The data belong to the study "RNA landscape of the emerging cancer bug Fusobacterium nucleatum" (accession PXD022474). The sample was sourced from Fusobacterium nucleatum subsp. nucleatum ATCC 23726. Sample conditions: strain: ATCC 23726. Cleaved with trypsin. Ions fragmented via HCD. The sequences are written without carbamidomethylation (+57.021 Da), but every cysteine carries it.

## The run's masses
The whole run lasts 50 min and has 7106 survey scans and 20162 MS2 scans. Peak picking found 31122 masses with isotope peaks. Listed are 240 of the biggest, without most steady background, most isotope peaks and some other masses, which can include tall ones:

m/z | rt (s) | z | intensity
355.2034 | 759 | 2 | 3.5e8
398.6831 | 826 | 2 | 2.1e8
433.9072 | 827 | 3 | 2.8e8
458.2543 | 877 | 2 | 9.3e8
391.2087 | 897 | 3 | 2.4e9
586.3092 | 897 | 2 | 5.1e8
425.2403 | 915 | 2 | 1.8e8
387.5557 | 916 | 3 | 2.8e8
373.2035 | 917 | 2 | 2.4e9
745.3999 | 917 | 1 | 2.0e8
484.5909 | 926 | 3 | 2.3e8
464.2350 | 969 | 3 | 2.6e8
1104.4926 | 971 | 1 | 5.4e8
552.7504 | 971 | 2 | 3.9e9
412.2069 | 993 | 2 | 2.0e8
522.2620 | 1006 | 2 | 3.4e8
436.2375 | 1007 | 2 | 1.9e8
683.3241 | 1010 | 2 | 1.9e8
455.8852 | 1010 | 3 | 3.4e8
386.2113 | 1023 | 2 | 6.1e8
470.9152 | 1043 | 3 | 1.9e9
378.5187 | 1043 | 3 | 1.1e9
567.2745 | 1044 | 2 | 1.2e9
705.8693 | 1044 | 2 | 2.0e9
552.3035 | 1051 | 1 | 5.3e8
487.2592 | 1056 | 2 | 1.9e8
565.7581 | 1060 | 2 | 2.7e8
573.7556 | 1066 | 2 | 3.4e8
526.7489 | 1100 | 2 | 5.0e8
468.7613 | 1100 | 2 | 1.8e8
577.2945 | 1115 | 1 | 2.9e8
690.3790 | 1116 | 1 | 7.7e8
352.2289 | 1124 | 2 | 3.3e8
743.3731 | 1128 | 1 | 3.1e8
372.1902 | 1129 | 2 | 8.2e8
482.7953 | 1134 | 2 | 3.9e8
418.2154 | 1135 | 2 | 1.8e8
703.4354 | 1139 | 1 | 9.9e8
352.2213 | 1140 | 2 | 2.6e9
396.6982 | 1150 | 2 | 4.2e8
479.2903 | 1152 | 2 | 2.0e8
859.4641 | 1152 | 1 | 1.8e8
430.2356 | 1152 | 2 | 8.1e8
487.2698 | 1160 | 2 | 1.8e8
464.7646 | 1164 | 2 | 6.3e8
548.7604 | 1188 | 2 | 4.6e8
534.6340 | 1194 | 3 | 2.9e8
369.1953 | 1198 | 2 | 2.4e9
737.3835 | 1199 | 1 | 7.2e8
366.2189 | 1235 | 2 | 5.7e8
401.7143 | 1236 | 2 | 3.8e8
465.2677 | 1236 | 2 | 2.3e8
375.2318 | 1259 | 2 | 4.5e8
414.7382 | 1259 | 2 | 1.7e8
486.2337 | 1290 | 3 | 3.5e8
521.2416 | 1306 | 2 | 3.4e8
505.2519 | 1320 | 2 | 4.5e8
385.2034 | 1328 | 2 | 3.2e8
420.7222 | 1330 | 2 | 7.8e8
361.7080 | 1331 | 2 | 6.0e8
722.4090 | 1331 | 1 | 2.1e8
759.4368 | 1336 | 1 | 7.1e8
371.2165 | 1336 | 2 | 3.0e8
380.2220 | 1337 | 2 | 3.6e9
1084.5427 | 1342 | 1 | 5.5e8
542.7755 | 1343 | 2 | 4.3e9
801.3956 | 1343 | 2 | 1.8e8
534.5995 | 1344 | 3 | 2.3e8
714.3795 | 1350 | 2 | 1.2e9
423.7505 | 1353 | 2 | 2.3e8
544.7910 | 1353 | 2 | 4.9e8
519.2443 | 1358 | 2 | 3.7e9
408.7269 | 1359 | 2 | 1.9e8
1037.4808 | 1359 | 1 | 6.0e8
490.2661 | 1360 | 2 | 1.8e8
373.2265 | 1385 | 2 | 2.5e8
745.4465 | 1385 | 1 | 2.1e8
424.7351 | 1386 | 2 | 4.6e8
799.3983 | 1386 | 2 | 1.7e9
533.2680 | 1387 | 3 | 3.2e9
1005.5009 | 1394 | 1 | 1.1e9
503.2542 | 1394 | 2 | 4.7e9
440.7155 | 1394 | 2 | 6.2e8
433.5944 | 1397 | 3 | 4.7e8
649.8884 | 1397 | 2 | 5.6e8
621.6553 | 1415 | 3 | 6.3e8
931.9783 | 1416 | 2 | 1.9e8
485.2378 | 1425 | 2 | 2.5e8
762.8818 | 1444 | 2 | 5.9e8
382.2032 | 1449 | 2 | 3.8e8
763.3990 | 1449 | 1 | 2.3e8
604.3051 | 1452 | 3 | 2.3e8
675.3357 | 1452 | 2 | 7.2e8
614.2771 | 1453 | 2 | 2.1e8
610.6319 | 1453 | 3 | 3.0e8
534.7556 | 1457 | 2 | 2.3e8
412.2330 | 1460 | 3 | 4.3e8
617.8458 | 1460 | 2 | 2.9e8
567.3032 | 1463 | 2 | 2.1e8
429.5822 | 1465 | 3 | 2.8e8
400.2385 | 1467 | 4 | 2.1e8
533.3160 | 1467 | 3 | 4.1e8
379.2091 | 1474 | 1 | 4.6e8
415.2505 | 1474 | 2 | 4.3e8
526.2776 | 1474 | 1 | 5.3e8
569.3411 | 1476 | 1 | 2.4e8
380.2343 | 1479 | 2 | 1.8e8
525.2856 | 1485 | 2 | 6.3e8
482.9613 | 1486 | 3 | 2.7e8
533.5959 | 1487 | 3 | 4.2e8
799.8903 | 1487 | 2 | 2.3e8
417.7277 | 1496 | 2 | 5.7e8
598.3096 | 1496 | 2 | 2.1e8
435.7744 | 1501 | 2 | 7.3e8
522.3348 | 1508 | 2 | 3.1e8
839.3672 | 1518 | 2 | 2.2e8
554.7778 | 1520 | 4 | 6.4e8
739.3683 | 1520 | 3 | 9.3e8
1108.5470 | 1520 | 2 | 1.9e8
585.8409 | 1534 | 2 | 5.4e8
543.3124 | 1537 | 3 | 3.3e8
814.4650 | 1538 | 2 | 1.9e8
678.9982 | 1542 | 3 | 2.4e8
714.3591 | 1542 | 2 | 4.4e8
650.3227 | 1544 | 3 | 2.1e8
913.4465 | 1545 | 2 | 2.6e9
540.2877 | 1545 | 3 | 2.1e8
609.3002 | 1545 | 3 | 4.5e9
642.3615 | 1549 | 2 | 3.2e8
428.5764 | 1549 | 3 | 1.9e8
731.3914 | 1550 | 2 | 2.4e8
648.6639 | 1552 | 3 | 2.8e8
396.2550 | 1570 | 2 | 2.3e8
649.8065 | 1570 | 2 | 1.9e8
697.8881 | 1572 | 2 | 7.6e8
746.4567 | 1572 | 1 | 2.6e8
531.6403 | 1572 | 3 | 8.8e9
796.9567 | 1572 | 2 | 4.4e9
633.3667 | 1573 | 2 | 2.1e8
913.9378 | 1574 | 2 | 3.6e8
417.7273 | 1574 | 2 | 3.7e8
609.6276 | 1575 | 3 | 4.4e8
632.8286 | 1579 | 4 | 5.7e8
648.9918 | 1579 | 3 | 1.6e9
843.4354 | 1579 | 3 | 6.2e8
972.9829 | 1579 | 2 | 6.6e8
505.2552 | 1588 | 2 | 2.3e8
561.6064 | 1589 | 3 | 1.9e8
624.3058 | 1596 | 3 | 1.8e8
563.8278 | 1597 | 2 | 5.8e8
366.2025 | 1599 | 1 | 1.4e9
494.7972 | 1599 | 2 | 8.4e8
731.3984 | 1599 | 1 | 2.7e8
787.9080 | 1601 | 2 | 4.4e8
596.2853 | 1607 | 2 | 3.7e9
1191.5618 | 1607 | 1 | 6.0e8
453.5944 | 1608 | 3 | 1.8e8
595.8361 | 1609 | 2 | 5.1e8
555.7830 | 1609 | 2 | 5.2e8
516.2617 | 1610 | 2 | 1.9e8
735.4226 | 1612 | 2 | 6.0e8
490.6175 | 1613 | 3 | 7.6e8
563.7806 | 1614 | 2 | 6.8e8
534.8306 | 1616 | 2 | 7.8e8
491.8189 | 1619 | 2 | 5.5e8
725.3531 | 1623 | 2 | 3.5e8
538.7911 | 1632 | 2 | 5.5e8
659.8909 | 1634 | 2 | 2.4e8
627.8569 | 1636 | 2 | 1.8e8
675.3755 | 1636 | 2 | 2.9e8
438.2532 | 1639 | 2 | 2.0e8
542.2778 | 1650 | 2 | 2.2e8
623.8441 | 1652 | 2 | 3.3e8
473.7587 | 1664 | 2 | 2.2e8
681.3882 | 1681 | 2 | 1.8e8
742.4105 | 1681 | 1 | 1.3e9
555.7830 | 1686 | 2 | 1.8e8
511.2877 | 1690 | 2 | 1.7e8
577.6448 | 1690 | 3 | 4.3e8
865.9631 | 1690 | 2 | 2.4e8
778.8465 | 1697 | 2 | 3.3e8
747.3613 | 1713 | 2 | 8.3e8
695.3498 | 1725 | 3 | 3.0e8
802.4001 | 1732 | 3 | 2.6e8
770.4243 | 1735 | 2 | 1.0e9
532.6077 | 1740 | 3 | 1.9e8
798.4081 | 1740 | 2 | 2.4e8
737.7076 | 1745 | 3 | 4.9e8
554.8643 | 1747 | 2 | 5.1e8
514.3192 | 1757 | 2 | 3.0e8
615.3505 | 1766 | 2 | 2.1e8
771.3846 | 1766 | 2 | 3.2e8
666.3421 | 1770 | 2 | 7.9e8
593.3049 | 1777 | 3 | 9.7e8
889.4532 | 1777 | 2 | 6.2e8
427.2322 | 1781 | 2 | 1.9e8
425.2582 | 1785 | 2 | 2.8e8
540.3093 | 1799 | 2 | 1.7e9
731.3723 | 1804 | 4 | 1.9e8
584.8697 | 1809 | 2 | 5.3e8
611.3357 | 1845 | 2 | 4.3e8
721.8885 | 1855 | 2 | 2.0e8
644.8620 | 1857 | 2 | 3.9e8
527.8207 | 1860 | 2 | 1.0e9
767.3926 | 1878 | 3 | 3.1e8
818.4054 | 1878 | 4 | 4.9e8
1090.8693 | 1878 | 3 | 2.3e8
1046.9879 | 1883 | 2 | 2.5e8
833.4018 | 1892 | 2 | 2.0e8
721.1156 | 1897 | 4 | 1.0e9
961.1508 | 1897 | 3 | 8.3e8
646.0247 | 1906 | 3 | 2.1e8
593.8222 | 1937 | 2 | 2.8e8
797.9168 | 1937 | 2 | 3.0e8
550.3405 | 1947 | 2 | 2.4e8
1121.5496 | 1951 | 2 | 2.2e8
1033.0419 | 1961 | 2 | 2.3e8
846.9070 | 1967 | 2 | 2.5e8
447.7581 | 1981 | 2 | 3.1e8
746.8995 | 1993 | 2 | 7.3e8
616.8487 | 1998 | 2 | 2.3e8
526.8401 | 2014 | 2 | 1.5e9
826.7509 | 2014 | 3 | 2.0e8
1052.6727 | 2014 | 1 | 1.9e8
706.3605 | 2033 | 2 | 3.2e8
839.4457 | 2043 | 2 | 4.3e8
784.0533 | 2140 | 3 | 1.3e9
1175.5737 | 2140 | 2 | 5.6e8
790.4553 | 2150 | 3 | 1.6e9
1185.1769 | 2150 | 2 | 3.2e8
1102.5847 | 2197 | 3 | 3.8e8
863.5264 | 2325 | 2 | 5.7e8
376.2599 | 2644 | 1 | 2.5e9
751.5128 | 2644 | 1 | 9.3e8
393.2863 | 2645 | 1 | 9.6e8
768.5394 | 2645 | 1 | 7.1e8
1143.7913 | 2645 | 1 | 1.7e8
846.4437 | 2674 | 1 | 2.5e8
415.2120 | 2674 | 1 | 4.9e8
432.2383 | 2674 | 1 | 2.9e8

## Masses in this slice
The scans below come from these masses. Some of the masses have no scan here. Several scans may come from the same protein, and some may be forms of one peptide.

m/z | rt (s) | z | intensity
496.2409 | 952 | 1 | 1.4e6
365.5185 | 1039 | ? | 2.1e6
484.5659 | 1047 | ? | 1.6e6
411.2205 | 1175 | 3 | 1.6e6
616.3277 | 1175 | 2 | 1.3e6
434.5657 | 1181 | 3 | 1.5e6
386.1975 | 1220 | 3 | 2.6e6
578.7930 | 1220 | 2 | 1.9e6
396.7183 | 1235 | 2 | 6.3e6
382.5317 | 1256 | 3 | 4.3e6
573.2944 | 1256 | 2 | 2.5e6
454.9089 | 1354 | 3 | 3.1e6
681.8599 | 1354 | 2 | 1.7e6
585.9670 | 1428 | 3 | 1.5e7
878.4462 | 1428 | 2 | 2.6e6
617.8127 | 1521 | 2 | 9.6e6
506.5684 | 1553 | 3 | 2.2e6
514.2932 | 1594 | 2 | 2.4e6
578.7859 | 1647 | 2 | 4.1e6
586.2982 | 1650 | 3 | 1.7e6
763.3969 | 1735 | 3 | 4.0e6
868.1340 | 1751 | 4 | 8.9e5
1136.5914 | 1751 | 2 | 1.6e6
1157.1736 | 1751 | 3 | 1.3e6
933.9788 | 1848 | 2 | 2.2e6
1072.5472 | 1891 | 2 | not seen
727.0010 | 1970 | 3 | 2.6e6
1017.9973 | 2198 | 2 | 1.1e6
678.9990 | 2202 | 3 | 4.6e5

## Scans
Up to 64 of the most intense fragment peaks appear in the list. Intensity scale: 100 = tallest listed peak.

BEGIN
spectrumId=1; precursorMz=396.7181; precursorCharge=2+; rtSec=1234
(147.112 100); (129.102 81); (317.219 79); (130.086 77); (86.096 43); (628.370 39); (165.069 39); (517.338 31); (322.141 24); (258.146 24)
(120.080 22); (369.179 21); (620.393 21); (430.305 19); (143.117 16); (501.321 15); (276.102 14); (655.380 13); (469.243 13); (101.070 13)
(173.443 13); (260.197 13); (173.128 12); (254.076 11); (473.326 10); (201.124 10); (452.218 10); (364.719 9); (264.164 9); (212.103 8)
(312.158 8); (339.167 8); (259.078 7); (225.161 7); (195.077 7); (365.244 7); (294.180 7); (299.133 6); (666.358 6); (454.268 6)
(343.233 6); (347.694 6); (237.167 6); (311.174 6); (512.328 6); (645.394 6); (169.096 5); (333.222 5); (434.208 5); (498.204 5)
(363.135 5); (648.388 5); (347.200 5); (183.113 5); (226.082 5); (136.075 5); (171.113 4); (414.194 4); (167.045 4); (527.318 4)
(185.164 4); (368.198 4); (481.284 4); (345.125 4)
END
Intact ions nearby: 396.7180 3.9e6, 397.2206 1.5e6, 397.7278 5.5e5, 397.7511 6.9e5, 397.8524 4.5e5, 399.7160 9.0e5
Shortlist:
1. M(ox)QSIGIK, probability 0.99
Fragment ions:
m/z 86.096: imm. L/I
m/z 101.070: imm. Q
m/z 129.102: y1-H2O
m/z 130.086: y1-NH3
m/z 143.117: internal IG-CO
m/z 147.112: y1
m/z 171.113: internal IG
m/z 173.128: internal SI-CO
m/z 183.113: internal SI-H2O
m/z 201.124: internal SI
m/z 212.103: b2-CH4SO
m/z 258.146: internal SIG
m/z 259.078: b2-NH3
m/z 260.197: y2
m/z 276.102: b2
m/z 317.219: y3
m/z 345.125: b3-H2O
m/z 363.135: b3
m/z 364.719: precursor-CH4SO(2+)
m/z 430.305: y4
m/z 469.243: b5-CH4SO
m/z 517.338: y5
m/z 628.370: y6-NH3
m/z 645.394: y6

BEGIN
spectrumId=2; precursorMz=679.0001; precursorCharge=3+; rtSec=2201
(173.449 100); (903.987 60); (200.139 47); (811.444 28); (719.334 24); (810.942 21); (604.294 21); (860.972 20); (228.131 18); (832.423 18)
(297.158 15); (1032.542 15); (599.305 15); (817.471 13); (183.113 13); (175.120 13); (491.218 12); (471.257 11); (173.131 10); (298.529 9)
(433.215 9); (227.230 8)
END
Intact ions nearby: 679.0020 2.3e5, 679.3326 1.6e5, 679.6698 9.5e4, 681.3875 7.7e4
Shortlist:
1. M(ox)AITPYYFSLIDLNSDR, probability 0.90
Fragment ions:
m/z 175.120: y1
m/z 433.215: b4
m/z 719.334: y6
m/z 832.423: y7
m/z 1032.542: y9

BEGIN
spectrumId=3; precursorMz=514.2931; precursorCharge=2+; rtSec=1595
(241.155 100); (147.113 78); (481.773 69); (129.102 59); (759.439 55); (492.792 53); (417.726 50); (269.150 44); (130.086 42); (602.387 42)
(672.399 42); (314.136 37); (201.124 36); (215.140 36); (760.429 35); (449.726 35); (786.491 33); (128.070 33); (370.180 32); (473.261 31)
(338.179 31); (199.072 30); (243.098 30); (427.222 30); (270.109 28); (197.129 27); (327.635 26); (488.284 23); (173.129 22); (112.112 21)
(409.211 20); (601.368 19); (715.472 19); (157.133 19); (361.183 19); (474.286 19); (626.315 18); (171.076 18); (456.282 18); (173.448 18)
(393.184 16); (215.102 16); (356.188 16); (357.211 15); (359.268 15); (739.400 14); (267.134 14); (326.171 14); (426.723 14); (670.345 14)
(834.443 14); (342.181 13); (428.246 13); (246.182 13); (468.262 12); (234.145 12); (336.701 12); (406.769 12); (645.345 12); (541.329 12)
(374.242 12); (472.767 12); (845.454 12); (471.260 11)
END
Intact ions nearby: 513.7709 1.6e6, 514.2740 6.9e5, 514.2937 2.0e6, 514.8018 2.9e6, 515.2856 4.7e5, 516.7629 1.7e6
Shortlist: not identified

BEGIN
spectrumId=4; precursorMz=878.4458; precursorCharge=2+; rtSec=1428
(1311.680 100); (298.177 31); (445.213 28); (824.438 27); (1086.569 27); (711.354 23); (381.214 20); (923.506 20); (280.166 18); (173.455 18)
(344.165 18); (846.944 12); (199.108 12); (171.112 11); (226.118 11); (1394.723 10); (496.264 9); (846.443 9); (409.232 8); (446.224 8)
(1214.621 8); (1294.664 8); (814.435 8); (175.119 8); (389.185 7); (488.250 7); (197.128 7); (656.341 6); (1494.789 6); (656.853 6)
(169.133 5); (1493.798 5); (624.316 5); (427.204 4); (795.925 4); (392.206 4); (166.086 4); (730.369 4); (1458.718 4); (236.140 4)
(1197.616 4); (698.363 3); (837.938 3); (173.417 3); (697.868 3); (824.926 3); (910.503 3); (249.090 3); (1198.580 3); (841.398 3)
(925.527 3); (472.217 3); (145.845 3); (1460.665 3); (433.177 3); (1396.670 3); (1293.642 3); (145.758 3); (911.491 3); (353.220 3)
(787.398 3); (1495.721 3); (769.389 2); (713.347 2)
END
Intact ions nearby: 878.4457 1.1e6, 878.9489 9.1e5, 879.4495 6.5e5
Shortlist:
1. TPVM(ox)PQYVISQSPHR, probability 0.99
Fragment ions:
m/z 169.133: internal PV-CO
m/z 171.112: a2
m/z 175.119: y1
m/z 197.128: internal PV
m/z 199.108: b2
m/z 226.118: internal PQ
m/z 280.166: b3-H2O
m/z 298.177: b3
m/z 344.165: internal PVM(ox)
m/z 381.214: b4-CH4SO
m/z 389.185: internal PQY
m/z 392.206: y3-NH3
m/z 409.232: y3
m/z 427.204: b4-H2O
m/z 445.213: b4
m/z 488.250: internal PQYV
m/z 496.264: y4
m/z 624.316: y5
m/z 656.341: y11(2+)
m/z 711.354: y6
m/z 769.389: b7-CH4SO
m/z 824.438: y7
m/z 846.443: precursor-CH4SO(2+)
m/z 846.944: precursor-CH4SO(2+) isotope
m/z 923.506: y8
m/z 1086.569: y9
m/z 1214.621: y10
m/z 1294.664: y11-NH3
m/z 1311.680: y11
m/z 1394.723: y12-CH4SO
m/z 1458.718: y12

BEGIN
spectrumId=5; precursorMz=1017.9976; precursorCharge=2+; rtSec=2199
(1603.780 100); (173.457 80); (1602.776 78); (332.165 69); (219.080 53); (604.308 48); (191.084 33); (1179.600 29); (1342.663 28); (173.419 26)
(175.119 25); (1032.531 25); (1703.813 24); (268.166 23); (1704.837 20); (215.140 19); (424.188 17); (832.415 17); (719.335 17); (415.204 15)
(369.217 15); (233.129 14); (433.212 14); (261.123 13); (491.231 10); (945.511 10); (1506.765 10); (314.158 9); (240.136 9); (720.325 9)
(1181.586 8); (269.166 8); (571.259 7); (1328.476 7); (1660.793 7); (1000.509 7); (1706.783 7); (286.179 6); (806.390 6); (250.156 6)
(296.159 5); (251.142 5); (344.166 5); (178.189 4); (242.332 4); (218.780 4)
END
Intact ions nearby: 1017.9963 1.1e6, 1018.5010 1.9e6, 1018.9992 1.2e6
The same neutral mass as scan 2, at another charge and at about the same time. Shared peaks include scan 2's b4, y1, y6, y7 and y9.
Shortlist:
1. M(ox)AITPYYFSLIDLNSDR, probability 0.99
Fragment ions:
m/z 175.119: y1
m/z 191.084: a2
m/z 215.140: internal IT
m/z 219.080: b2
m/z 233.129: internal PY-CO
m/z 261.123: internal PY
m/z 268.166: b3-CH4SO
m/z 332.165: b3
m/z 415.204: b4-H2O
m/z 424.188: internal PYY
m/z 433.212: b4
m/z 571.259: internal PYYF
m/z 604.308: y5
m/z 719.335: y6
m/z 832.415: y7
m/z 1032.531: y9
m/z 1179.600: y10
m/z 1342.663: y11
m/z 1602.776: y13
m/z 1603.780: y13 isotope
m/z 1703.813: y14

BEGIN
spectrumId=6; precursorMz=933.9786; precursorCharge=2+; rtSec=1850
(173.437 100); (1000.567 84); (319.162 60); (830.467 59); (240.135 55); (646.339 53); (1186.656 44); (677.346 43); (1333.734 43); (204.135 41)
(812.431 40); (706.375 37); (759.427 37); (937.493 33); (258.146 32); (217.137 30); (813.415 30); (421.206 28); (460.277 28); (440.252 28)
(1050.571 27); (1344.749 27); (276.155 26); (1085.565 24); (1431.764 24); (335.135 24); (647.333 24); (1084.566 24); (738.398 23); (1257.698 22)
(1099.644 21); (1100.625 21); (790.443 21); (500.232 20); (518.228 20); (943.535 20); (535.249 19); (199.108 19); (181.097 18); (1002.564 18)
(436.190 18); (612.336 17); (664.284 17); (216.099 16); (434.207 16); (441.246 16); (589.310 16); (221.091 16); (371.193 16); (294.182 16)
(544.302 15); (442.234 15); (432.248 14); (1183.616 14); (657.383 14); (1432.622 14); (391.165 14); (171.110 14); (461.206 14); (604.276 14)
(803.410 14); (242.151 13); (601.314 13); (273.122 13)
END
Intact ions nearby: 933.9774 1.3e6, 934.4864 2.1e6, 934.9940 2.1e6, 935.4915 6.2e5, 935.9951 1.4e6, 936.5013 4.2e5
Shortlist:
1. YGNTSSASVGIALGEAIEK, probability 0.85
2. YGNTSSASVGIALGEALEK, probability 0.15
I/L variants: identical fragment masses.
Fragment ions, assuming the first:
m/z 221.091: b2
m/z 242.151: internal GIA
m/z 258.146: y2-H2O
m/z 276.155: y2
m/z 335.135: b3
m/z 371.193: internal ALGE
m/z 436.190: b4
m/z 460.277: y4
m/z 589.310: y5
m/z 646.339: y6
m/z 759.427: y7
m/z 830.467: y8
m/z 943.535: y9
m/z 1000.567: y10
m/z 1099.644: y11
m/z 1186.656: y12
m/z 1257.698: y13
m/z 1344.749: y14
m/z 1431.764: y15

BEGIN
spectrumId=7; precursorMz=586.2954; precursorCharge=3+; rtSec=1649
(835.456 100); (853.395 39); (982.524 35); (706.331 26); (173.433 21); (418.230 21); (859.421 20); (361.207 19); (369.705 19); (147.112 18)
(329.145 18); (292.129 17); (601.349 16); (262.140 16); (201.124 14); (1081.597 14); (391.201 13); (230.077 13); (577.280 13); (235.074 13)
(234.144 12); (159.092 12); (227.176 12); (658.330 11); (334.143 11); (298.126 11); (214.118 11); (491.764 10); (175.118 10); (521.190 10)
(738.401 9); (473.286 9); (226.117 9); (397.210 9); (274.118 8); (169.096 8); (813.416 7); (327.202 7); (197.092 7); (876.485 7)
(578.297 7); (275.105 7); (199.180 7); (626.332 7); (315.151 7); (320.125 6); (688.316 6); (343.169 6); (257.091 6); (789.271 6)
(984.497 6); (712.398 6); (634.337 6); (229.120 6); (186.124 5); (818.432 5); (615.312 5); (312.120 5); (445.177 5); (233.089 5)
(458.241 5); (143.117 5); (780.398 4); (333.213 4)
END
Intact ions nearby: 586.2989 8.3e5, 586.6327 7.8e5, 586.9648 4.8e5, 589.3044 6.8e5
Shortlist:
1. VNDLSM(ox)VFPHQANLR, probability 0.90
Fragment ions:
m/z 175.118: y1
m/z 186.124: a2
m/z 197.092: b2-NH3
m/z 214.118: b2
m/z 312.120: b3-NH3
m/z 329.145: b3
m/z 334.143: internal SM(ox)V
m/z 369.705: y6(2+)
m/z 418.230: y7(2+)
m/z 473.286: y4
m/z 491.764: y8(2+)
m/z 601.349: y5
m/z 626.332: y11-CH4SO(2+)
m/z 658.330: y11(2+)
m/z 738.401: y6
m/z 818.432: y7-NH3
m/z 835.456: y7
m/z 982.524: y8
m/z 1081.597: y9

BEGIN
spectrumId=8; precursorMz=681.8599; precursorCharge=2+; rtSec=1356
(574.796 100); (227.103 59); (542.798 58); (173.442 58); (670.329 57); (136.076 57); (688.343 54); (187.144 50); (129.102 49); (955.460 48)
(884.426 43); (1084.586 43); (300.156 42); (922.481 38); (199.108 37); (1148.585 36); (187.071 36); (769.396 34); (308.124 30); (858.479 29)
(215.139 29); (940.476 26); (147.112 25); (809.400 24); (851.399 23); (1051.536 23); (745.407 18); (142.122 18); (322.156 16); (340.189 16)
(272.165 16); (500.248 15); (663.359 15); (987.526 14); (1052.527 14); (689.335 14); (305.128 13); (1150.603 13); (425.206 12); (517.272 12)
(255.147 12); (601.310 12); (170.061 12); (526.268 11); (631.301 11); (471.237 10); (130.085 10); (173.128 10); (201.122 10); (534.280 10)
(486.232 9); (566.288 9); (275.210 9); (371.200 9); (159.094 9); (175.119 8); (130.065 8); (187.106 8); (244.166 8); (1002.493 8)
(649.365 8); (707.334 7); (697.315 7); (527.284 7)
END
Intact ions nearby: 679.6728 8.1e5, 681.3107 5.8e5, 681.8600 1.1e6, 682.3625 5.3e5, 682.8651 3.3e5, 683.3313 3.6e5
Shortlist:
1. ITPELCNM(ox)LKK, probability 0.99
Fragment ions:
m/z 129.102: y1-H2O
m/z 130.085: y1-NH3
m/z 147.112: y1
m/z 187.144: a2
m/z 215.139: b2
m/z 275.210: y2
m/z 340.189: internal PEL
m/z 517.272: y8-H2O(2+)
m/z 526.268: y8(2+)
m/z 542.798: y9-CH4SO(2+)
m/z 566.288: y9-NH3(2+)
m/z 574.796: y9(2+)
m/z 649.365: y5
m/z 745.407: y6-CH4SO
m/z 809.400: y6
m/z 922.481: y7
m/z 987.526: y8-CH4SO
m/z 1051.536: y8
m/z 1084.586: y9-CH4SO
m/z 1148.585: y9

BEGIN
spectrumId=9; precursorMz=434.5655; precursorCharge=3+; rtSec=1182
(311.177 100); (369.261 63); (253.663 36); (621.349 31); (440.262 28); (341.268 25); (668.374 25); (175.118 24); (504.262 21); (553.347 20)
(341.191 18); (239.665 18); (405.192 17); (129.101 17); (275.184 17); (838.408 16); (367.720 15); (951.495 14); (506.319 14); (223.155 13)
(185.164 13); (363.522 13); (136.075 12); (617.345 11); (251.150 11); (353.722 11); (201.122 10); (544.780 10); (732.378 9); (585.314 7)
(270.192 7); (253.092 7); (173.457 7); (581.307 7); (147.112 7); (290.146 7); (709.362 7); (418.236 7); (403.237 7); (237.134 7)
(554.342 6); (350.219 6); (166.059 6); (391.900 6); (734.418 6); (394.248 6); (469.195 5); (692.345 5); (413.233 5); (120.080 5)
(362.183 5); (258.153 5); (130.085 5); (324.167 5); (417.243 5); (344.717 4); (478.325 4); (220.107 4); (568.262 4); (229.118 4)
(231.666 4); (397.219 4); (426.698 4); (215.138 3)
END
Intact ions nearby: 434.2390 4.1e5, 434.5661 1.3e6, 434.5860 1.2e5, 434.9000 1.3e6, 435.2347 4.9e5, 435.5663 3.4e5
Shortlist:
1. RLVHDLVM(ox)M(ox)R, probability 0.99
Fragment ions:
m/z 175.118: y1
m/z 201.122: internal DL-CO
m/z 229.118: internal DL
m/z 237.134: internal VH
m/z 253.092: internal HD
m/z 253.663: b4(2+)
m/z 270.192: b2
m/z 311.177: b5(2+)
m/z 341.268: a3
m/z 367.720: b6(2+)
m/z 369.261: b3
m/z 405.192: y3-CH4SO
m/z 413.233: precursor-CH4SO(3+)
m/z 469.195: y3
m/z 478.325: a4
m/z 504.262: y4-CH4SO
m/z 506.319: b4
m/z 568.262: y4
m/z 617.345: y5-CH4SO
m/z 621.349: b5
m/z 734.418: b6
Apparently also in the isolation window: IVHLEQYKDR, 3+, precursor 434.24. Ions: y2 290.146, b3 350.219, y4 581.307, y5 709.362, y6 838.408, y7 951.495

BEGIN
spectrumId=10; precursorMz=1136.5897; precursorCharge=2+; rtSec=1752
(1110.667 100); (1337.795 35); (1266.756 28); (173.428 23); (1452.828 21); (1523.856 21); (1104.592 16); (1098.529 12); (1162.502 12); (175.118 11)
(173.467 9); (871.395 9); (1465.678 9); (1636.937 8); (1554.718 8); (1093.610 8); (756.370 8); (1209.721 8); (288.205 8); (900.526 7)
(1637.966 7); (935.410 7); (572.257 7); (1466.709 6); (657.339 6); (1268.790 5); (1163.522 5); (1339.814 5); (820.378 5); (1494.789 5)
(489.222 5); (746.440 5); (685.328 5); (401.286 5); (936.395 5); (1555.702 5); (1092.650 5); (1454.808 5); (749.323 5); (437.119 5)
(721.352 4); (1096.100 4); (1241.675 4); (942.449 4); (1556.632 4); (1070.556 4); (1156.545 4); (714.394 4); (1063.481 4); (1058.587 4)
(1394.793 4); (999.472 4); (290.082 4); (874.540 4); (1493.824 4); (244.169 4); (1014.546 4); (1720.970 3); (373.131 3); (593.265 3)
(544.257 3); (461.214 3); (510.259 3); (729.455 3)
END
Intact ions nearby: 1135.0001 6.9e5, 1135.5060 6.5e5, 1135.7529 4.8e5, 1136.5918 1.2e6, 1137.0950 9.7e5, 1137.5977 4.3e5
Shortlist:
1. KACEM(ox)LADAGVPLGNQTVLLR, probability 0.99
Fragment ions:
m/z 175.118: y1
m/z 288.205: y2
m/z 290.082: internal CE
m/z 401.286: y3
m/z 437.119: internal CEM(ox)
m/z 729.455: y6
m/z 749.323: b6
m/z 756.370: b7-CH4SO
m/z 820.378: b7
m/z 871.395: b8-CH4SO
m/z 900.526: y8
m/z 935.410: b8
m/z 1092.650: y10-H2O
m/z 1098.529: b11-CH4SO
m/z 1104.592: precursor-CH4SO(2+)
m/z 1110.667: y10
m/z 1162.502: b11
m/z 1209.721: y11
m/z 1266.756: y12
m/z 1337.795: y13
m/z 1452.828: y14
m/z 1523.856: y15
m/z 1636.937: y16

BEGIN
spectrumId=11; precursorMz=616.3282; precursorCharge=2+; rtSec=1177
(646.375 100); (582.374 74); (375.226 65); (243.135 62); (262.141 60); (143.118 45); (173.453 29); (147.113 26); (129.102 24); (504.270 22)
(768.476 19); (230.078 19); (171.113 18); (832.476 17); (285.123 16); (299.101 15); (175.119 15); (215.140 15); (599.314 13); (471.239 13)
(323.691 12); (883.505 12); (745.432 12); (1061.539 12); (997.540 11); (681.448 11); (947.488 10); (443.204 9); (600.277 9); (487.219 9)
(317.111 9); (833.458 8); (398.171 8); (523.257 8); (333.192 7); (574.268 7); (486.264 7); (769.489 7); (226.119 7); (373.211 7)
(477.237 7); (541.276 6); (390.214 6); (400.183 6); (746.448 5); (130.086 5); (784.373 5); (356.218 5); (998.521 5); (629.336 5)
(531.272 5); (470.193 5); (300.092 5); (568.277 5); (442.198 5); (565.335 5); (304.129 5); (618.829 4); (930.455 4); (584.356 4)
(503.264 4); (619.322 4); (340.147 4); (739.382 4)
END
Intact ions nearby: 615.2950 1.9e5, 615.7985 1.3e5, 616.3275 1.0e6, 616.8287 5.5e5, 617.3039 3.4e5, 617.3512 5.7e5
Shortlist:
1. GINDSVPVM(ox)KR, probability 0.99
Fragment ions:
m/z 143.118: a2
m/z 171.113: b2
m/z 175.119: y1
m/z 299.101: internal NDS-H2O
m/z 317.111: internal NDS
m/z 323.691: y5(2+)
m/z 400.183: b4
m/z 470.193: b5-NH3
m/z 487.219: b5
m/z 531.272: y9(2+)
m/z 568.277: b6-H2O
m/z 582.374: y5-CH4SO
m/z 629.336: y5-NH3
m/z 646.375: y5
m/z 745.432: y6
m/z 768.476: y7-CH4SO
m/z 832.476: y7
m/z 883.505: y8-CH4SO
m/z 930.455: y8-NH3
m/z 947.488: y8
m/z 997.540: y9-CH4SO
m/z 1061.539: y9

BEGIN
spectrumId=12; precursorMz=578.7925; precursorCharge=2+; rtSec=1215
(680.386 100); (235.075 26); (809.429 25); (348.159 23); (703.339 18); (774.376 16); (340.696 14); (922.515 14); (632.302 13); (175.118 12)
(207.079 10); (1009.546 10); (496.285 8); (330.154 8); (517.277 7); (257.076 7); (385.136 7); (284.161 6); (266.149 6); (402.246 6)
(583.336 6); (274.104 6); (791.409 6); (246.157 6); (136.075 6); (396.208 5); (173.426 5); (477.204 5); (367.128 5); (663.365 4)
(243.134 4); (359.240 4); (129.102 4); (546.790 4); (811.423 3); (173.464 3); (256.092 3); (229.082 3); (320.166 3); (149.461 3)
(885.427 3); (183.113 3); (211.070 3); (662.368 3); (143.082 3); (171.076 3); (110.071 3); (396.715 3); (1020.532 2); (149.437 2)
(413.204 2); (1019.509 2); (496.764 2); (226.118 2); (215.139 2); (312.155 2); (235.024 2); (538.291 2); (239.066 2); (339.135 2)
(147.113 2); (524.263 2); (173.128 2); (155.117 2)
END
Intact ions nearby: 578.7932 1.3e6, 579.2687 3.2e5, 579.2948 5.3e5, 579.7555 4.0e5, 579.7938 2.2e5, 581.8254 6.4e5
Shortlist:
1. M(ox)SLEPSHLAR, probability 0.99
Fragment ions:
m/z 110.071: imm. H
m/z 171.076: b2-CH4SO
m/z 175.118: y1
m/z 207.079: a2
m/z 215.139: internal LE-CO
m/z 235.075: b2
m/z 243.134: internal LE
m/z 246.157: y2
m/z 284.161: b3-CH4SO
m/z 320.166: a3
m/z 340.696: y6(2+)
m/z 348.159: b3
m/z 359.240: y3
m/z 396.208: y7-H2O(2+)
m/z 413.204: b4-CH4SO
m/z 477.204: b4
m/z 496.764: y9-NH3(2+)
m/z 583.336: y5
m/z 662.368: y6-H2O
m/z 663.365: y6-NH3
m/z 680.386: y6
m/z 809.429: y7
m/z 922.515: y8
m/z 1009.546: y9

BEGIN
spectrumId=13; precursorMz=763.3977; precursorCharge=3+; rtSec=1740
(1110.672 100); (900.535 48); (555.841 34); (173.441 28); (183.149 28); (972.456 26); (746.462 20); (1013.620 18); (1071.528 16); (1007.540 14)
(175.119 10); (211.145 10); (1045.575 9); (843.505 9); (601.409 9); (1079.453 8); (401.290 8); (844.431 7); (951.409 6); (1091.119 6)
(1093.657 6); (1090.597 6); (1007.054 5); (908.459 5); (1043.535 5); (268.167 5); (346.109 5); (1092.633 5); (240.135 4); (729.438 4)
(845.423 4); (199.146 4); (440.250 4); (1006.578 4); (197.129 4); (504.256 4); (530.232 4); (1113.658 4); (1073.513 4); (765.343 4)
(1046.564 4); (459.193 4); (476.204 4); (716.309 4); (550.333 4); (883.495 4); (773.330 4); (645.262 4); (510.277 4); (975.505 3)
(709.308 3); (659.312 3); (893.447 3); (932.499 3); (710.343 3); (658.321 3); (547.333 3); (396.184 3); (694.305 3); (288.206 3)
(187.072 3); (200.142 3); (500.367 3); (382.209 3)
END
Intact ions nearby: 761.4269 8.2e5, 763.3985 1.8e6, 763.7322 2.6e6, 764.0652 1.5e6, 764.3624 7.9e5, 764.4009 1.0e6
Relative to scan 10, this peptide measures about 16.01 Da heavier. Shared peaks include scan 10's y1, y2, y3, y8 and y10. Moved by the same mass: scan 10's b6 to 765.343, b8 to 951.409.
Shortlist:
1. KACEM(diox)LADAGVPLGNQTVLLR, probability 0.85
Fragment ions:
m/z 175.119: y1
m/z 183.149: internal PL-CO
m/z 187.072: internal AD
m/z 197.129: internal VP
m/z 200.142: b2
m/z 211.145: internal PL
m/z 268.167: internal PLG
m/z 288.206: y2
m/z 382.209: internal PLGN
m/z 401.290: y3
m/z 476.204: b8(2+)
m/z 500.367: y4
m/z 547.333: y10-NH3(2+)
m/z 555.841: y10(2+)
m/z 601.409: y5
m/z 765.343: b6
m/z 843.505: y7
m/z 900.535: y8
m/z 951.409: b8
m/z 1013.620: y9
m/z 1079.453: b10
m/z 1093.657: y10-NH3
m/z 1110.672: y10

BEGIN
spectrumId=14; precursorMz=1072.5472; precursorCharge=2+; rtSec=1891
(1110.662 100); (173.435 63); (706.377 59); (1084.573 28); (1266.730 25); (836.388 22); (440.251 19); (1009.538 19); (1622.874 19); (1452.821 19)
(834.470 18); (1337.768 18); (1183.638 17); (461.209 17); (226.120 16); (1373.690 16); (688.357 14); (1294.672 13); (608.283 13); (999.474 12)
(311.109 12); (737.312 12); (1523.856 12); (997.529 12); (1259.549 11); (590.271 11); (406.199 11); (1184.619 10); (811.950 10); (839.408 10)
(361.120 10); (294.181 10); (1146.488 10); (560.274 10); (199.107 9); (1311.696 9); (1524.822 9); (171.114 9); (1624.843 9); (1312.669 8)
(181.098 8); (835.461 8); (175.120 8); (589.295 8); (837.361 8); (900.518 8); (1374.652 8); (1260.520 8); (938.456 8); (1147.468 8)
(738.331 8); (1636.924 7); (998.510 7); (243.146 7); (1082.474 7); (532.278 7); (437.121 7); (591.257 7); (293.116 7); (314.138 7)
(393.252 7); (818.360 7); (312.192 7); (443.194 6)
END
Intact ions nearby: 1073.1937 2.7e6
Against scan 10, the neutral mass is about 128.09 Da lighter. Shared peaks include scan 10's y1, y8, y10, y12, y13, y14, y15 and y16.
Shortlist:
1. ACEM(ox)LADAGVPLGNQTVLLR, probability 0.90
Fragment ions:
m/z 175.120: y1
m/z 361.120: b3
m/z 461.209: internal EM(ox)LA
m/z 900.518: y8
m/z 1110.662: y10
m/z 1266.730: y12
m/z 1337.768: y13
m/z 1452.821: y14
m/z 1523.856: y15
m/z 1636.924: y16

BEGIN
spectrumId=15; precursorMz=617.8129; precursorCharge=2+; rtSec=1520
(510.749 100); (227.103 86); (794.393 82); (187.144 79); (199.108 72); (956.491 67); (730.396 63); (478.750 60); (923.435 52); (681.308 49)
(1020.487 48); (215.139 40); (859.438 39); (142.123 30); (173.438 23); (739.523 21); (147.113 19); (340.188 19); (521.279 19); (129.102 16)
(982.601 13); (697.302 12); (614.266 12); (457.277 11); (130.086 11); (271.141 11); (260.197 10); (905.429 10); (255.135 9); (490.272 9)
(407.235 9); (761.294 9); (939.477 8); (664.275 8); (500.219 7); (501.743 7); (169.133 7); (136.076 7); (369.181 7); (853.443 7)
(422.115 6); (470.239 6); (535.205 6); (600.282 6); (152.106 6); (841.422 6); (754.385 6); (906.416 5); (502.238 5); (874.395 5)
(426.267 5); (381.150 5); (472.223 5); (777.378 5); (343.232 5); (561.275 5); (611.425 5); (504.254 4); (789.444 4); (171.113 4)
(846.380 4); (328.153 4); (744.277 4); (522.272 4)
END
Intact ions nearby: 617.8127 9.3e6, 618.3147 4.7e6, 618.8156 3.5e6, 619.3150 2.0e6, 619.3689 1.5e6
Compared with scan 8, the neutral mass is about 128.09 Da lighter. Recurring here: that scan's b2 and y1. Moved by the same mass: that scan's y5 to 521.279 (y4 here), y6 to 681.308 (y5 here), y7 to 794.393 (y6 here), y8 to 923.435 (y7 here), y9 to 1020.487 (y8 here).
Shortlist:
1. ITPELCNM(ox)LK, probability 0.99
Fragment ions:
m/z 129.102: y1-H2O
m/z 130.086: y1-NH3
m/z 147.113: y1
m/z 171.113: internal TP-CO
m/z 187.144: a2
m/z 199.108: internal TP
m/z 215.139: b2
m/z 227.103: internal PE
m/z 260.197: y2
m/z 328.153: internal TPE
m/z 340.188: internal PEL
m/z 407.235: y3
m/z 422.115: internal CNM(ox)
m/z 457.277: y4-CH4SO
m/z 478.750: y8-CH4SO(2+)
m/z 500.219: internal PELC
m/z 501.743: y8-H2O(2+)
m/z 502.238: y8-NH3(2+)
m/z 504.254: y4-NH3
m/z 510.749: y8(2+)
m/z 521.279: y4
m/z 535.205: internal LCNM(ox)
m/z 561.275: y9(2+)
m/z 614.266: internal PELCN
m/z 664.275: y5-NH3
m/z 681.308: y5
m/z 730.396: y6-CH4SO
m/z 761.294: internal PELCNM(ox)
m/z 777.378: y6-NH3
m/z 794.393: y6
m/z 859.438: y7-CH4SO
m/z 905.429: y7-H2O
m/z 906.416: y7-NH3
m/z 923.435: y7
m/z 956.491: y8-CH4SO
m/z 1020.487: y8

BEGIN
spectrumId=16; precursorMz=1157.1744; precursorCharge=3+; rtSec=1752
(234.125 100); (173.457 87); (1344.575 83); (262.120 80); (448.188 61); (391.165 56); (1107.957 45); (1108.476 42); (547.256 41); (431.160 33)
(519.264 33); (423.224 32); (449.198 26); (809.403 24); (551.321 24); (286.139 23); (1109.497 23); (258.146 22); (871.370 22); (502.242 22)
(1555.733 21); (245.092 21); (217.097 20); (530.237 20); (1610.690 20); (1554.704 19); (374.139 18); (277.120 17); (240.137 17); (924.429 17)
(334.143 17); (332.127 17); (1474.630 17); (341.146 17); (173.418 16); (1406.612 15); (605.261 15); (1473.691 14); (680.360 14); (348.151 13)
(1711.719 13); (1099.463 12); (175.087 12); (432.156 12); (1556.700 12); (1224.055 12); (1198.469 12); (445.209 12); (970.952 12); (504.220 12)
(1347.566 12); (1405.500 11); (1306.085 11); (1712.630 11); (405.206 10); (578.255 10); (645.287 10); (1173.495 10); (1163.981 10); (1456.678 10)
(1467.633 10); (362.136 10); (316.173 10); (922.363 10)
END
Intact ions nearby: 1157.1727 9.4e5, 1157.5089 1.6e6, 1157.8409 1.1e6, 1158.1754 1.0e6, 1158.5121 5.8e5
Shortlist:
1. NFEGVITTYTEPENYTHEPCYDEEKFEK, probability 0.90
Fragment ions:
m/z 234.125: a2
m/z 245.092: b2-NH3
m/z 258.146: y2-H2O
m/z 262.120: b2
m/z 277.120: internal FE
m/z 286.139: internal EGV
m/z 341.146: internal PEN
m/z 374.139: b3-NH3
m/z 391.165: b3
m/z 405.206: y6(2+)
m/z 423.224: y3
m/z 431.160: b4-NH3
m/z 448.188: b4
m/z 547.256: b5
m/z 551.321: y4
m/z 605.261: internal PENYT
m/z 680.360: y5
m/z 809.403: y6
m/z 924.429: y7
m/z 1099.463: y17-NH3(2+)
m/z 1107.957: y17(2+)
m/z 1109.497: b10-NH3
m/z 1163.981: y18-NH3(2+)
m/z 1344.575: y10
m/z 1610.690: y12
m/z 1711.719: y13

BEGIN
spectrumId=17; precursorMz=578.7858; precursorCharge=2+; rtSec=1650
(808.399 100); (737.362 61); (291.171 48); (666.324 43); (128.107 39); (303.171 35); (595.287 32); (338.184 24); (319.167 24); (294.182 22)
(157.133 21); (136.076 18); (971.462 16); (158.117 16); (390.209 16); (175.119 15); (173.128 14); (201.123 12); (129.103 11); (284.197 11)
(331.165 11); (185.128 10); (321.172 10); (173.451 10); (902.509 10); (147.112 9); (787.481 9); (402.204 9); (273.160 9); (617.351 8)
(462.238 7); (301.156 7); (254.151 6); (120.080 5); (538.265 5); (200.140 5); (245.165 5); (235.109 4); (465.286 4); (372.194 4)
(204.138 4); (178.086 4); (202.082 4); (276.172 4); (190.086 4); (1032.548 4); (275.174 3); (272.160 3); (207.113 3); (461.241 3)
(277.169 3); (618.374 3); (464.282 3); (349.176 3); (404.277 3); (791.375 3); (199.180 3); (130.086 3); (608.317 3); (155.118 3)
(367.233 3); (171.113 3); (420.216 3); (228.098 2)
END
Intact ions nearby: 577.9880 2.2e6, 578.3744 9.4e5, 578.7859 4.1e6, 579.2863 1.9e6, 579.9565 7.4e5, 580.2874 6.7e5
Shortlist: unidentified

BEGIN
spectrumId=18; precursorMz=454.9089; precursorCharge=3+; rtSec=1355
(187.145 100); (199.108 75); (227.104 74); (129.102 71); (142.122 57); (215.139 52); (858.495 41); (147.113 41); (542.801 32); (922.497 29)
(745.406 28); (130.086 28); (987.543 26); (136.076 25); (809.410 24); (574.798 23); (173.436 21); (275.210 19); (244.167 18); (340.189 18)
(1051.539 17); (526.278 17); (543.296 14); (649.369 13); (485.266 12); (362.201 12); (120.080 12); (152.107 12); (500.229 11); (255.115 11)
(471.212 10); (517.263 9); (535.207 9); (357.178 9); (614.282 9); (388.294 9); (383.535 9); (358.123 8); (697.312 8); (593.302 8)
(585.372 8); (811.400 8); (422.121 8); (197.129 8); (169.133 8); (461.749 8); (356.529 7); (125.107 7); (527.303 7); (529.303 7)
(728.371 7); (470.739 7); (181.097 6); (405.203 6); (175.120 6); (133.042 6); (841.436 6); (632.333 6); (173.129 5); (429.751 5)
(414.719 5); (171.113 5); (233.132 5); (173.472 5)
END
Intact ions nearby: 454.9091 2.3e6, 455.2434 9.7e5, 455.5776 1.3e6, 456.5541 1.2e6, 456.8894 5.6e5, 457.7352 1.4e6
Same neutral mass as scan 8, at another charge and at about the same time. Recurring here: that scan's y1, y2, y5, y6, y7, y8, y8(2+) and y9(2+).
Shortlist:
1. ITPELCNM(ox)LKK, probability 0.99
Fragment ions:
m/z 129.102: y1-H2O
m/z 130.086: y1-NH3
m/z 133.042: imm. C(cam)
m/z 147.113: y1
m/z 187.145: a2
m/z 197.129: b2-H2O
m/z 215.139: b2
m/z 275.210: y2
m/z 340.189: internal PEL
m/z 383.535: y9(3+)
m/z 388.294: y3
m/z 405.203: y6(2+)
m/z 422.121: internal CNM(ox)
m/z 429.751: y7-CH4SO(2+)
m/z 461.749: y7(2+)
m/z 517.263: y8-H2O(2+)
m/z 526.278: y8(2+)
m/z 535.207: internal LCNM(ox)
m/z 542.801: y9-CH4SO(2+)
m/z 574.798: y9(2+)
m/z 585.372: y5-CH4SO
m/z 632.333: y5-NH3
m/z 649.369: y5
m/z 745.406: y6-CH4SO
m/z 809.410: y6
m/z 858.495: y7-CH4SO
m/z 922.497: y7
m/z 1051.539: y8

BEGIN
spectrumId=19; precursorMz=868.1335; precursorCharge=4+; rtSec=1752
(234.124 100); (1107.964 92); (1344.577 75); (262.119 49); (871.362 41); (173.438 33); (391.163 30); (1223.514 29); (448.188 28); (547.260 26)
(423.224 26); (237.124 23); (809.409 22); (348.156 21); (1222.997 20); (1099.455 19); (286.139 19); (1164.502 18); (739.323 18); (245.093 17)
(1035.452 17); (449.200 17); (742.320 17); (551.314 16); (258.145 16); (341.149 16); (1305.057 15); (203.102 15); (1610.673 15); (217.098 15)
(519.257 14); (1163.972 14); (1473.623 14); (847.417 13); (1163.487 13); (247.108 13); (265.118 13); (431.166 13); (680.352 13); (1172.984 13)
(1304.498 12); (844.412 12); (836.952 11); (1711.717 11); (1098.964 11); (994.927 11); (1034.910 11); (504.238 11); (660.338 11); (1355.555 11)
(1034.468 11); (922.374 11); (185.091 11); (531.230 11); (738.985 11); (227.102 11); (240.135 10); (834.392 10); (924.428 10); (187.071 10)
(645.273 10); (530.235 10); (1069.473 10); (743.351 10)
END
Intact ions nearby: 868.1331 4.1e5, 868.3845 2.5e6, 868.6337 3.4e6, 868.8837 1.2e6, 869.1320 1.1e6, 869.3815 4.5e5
The same neutral mass as scan 16, at another charge and at about the same time. The peaks in common include scan 16's y4, y5, y6, y7, y10, y12, y13 and y17(2+).
Shortlist:
1. NFEGVITTYTEPENYTHEPCYDEEKFEK, probability 0.99
Fragment ions:
m/z 185.091: internal TT-H2O
m/z 187.071: internal EG
m/z 203.102: internal TT
m/z 227.102: internal EP
m/z 234.124: a2
m/z 237.124: internal TY-CO
m/z 245.093: b2-NH3
m/z 247.108: internal TY-H2O
m/z 258.145: y2-H2O
m/z 262.119: b2
m/z 265.118: internal TY
m/z 286.139: internal EGV
m/z 391.163: b3
m/z 423.224: y3
m/z 448.188: b4
m/z 519.257: a5
m/z 530.235: b5-NH3
m/z 547.260: b5
m/z 551.314: y4
m/z 660.338: b6
m/z 680.352: y5
m/z 738.985: y17(3+)
m/z 739.323: y17(3+) isotope
m/z 742.320: internal PENYTH
m/z 809.409: y6
m/z 844.412: b8-H2O
m/z 924.428: y7
m/z 994.927: y15(2+)
m/z 1069.473: y8-H2O
m/z 1098.964: y17-H2O(2+)
m/z 1099.455: y17-NH3(2+)
m/z 1107.964: y17(2+)
m/z 1163.487: y18-H2O(2+)
m/z 1163.972: y18-NH3(2+)
m/z 1222.997: y19(2+)
m/z 1344.577: y10
m/z 1473.623: y11
m/z 1610.673: y12
m/z 1711.717: y13

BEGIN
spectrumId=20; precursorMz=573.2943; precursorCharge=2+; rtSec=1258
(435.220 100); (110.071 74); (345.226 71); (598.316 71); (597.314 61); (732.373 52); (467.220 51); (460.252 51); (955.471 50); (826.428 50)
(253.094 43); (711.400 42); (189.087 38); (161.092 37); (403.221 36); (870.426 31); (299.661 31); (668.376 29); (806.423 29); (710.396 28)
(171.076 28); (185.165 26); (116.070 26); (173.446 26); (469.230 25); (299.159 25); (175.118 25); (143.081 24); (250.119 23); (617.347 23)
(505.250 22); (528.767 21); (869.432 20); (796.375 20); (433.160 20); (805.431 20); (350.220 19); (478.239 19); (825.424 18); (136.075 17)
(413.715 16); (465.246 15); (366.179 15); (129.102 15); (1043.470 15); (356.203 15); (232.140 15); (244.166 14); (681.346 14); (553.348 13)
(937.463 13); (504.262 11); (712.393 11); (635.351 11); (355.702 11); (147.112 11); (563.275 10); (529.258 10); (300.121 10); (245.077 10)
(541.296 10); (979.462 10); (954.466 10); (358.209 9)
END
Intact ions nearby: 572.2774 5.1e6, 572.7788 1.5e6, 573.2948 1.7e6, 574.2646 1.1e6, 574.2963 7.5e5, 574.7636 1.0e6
Compared with scan 9, the neutral mass is about 156.10 Da lighter. The peaks in common include that scan's y1. Shifted by that mass: scan 9's b4 to 350.220 (b3 here), b5 to 465.246 (b4 here).
Shortlist:
1. LVHDLVM(ox)M(ox)R, probability 0.99
Fragment ions:
m/z 110.071: imm. H
m/z 175.118: y1
m/z 185.165: a2
m/z 350.220: b3
m/z 435.220: y7-CH4SO(2+)
m/z 465.246: b4
m/z 467.220: y7(2+)
m/z 504.262: y4-CH4SO
m/z 541.296: precursor-CH4SO(2+)
m/z 617.347: y5-CH4SO
m/z 681.346: y5
m/z 732.373: y6-CH4SO
m/z 796.375: y6
m/z 806.423: b7-H2O
m/z 869.432: y7-CH4SO
Apparently also in the isolation window: STEDLHDLGR, 2+, precursor 571.78. Ions: b2 189.087, y2 232.140, y3 345.226, b4 433.160, y4 460.252, y5 597.314, y6 710.396, y7 825.424, y8 954.466

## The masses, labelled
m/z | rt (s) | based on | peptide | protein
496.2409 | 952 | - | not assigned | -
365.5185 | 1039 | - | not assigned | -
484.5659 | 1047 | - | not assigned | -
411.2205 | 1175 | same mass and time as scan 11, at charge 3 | GINDSVPVM(ox)KR | kamA
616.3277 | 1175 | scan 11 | GINDSVPVM(ox)KR | kamA
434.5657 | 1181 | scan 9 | RLVHDLVM(ox)M(ox)R | kamA
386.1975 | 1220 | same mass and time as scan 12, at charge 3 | M(ox)SLEPSHLAR | kamA
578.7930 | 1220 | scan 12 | M(ox)SLEPSHLAR | kamA
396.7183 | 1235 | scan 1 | M(ox)QSIGIK | fabH
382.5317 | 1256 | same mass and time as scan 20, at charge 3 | LVHDLVM(ox)M(ox)R | kamA
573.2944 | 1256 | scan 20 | LVHDLVM(ox)M(ox)R | kamA
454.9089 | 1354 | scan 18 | ITPELCNM(ox)LKK | kamA
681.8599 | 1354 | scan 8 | ITPELCNM(ox)LKK | kamA
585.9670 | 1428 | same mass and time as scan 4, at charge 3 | TPVM(ox)PQYVISQSPHR | kamA
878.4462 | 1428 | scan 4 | TPVM(ox)PQYVISQSPHR | kamA
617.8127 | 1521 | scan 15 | ITPELCNM(ox)LK | kamA
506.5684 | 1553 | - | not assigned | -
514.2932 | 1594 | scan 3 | not assigned | -
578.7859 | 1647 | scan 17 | not assigned | -
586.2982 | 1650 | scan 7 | VNDLSM(ox)VFPHQANLR | fabH
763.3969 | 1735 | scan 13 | KACEM(diox)LADAGVPLGNQTVLLR | kamA
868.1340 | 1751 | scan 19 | NFEGVITTYTEPENYTHEPCYDEEKFEK | kamA
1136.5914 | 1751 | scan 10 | KACEM(ox)LADAGVPLGNQTVLLR | kamA
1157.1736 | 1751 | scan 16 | NFEGVITTYTEPENYTHEPCYDEEKFEK | kamA
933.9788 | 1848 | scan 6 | YGNTSSASVGIALGEAIEK | fabH
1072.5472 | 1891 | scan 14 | ACEM(ox)LADAGVPLGNQTVLLR | kamA
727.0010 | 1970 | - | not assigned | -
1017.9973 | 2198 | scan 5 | M(ox)AITPYYFSLIDLNSDR | kamA
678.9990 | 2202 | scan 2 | M(ox)AITPYYFSLIDLNSDR | kamA

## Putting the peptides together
- Scans 1, 6 and 7: 3 peptides of Beta-ketoacyl-[acyl-carrier-protein] synthase III (fabH, Q8RGX7). These scans cover residues 1-7, 244-258 and 281-299 of its 328 residues.
- Scans 2, 4, 5, 8, 9, 10, 11, 12, 13, 14, 15, 16, 18, 19 and 20: 11 peptides of L-lysine 2,3-aminomutase (kamA, Q8RHX4). These scans cover residues 59-75, 213-223, 245-285, 340-354, 359-386 and 402-411 of its 425 residues.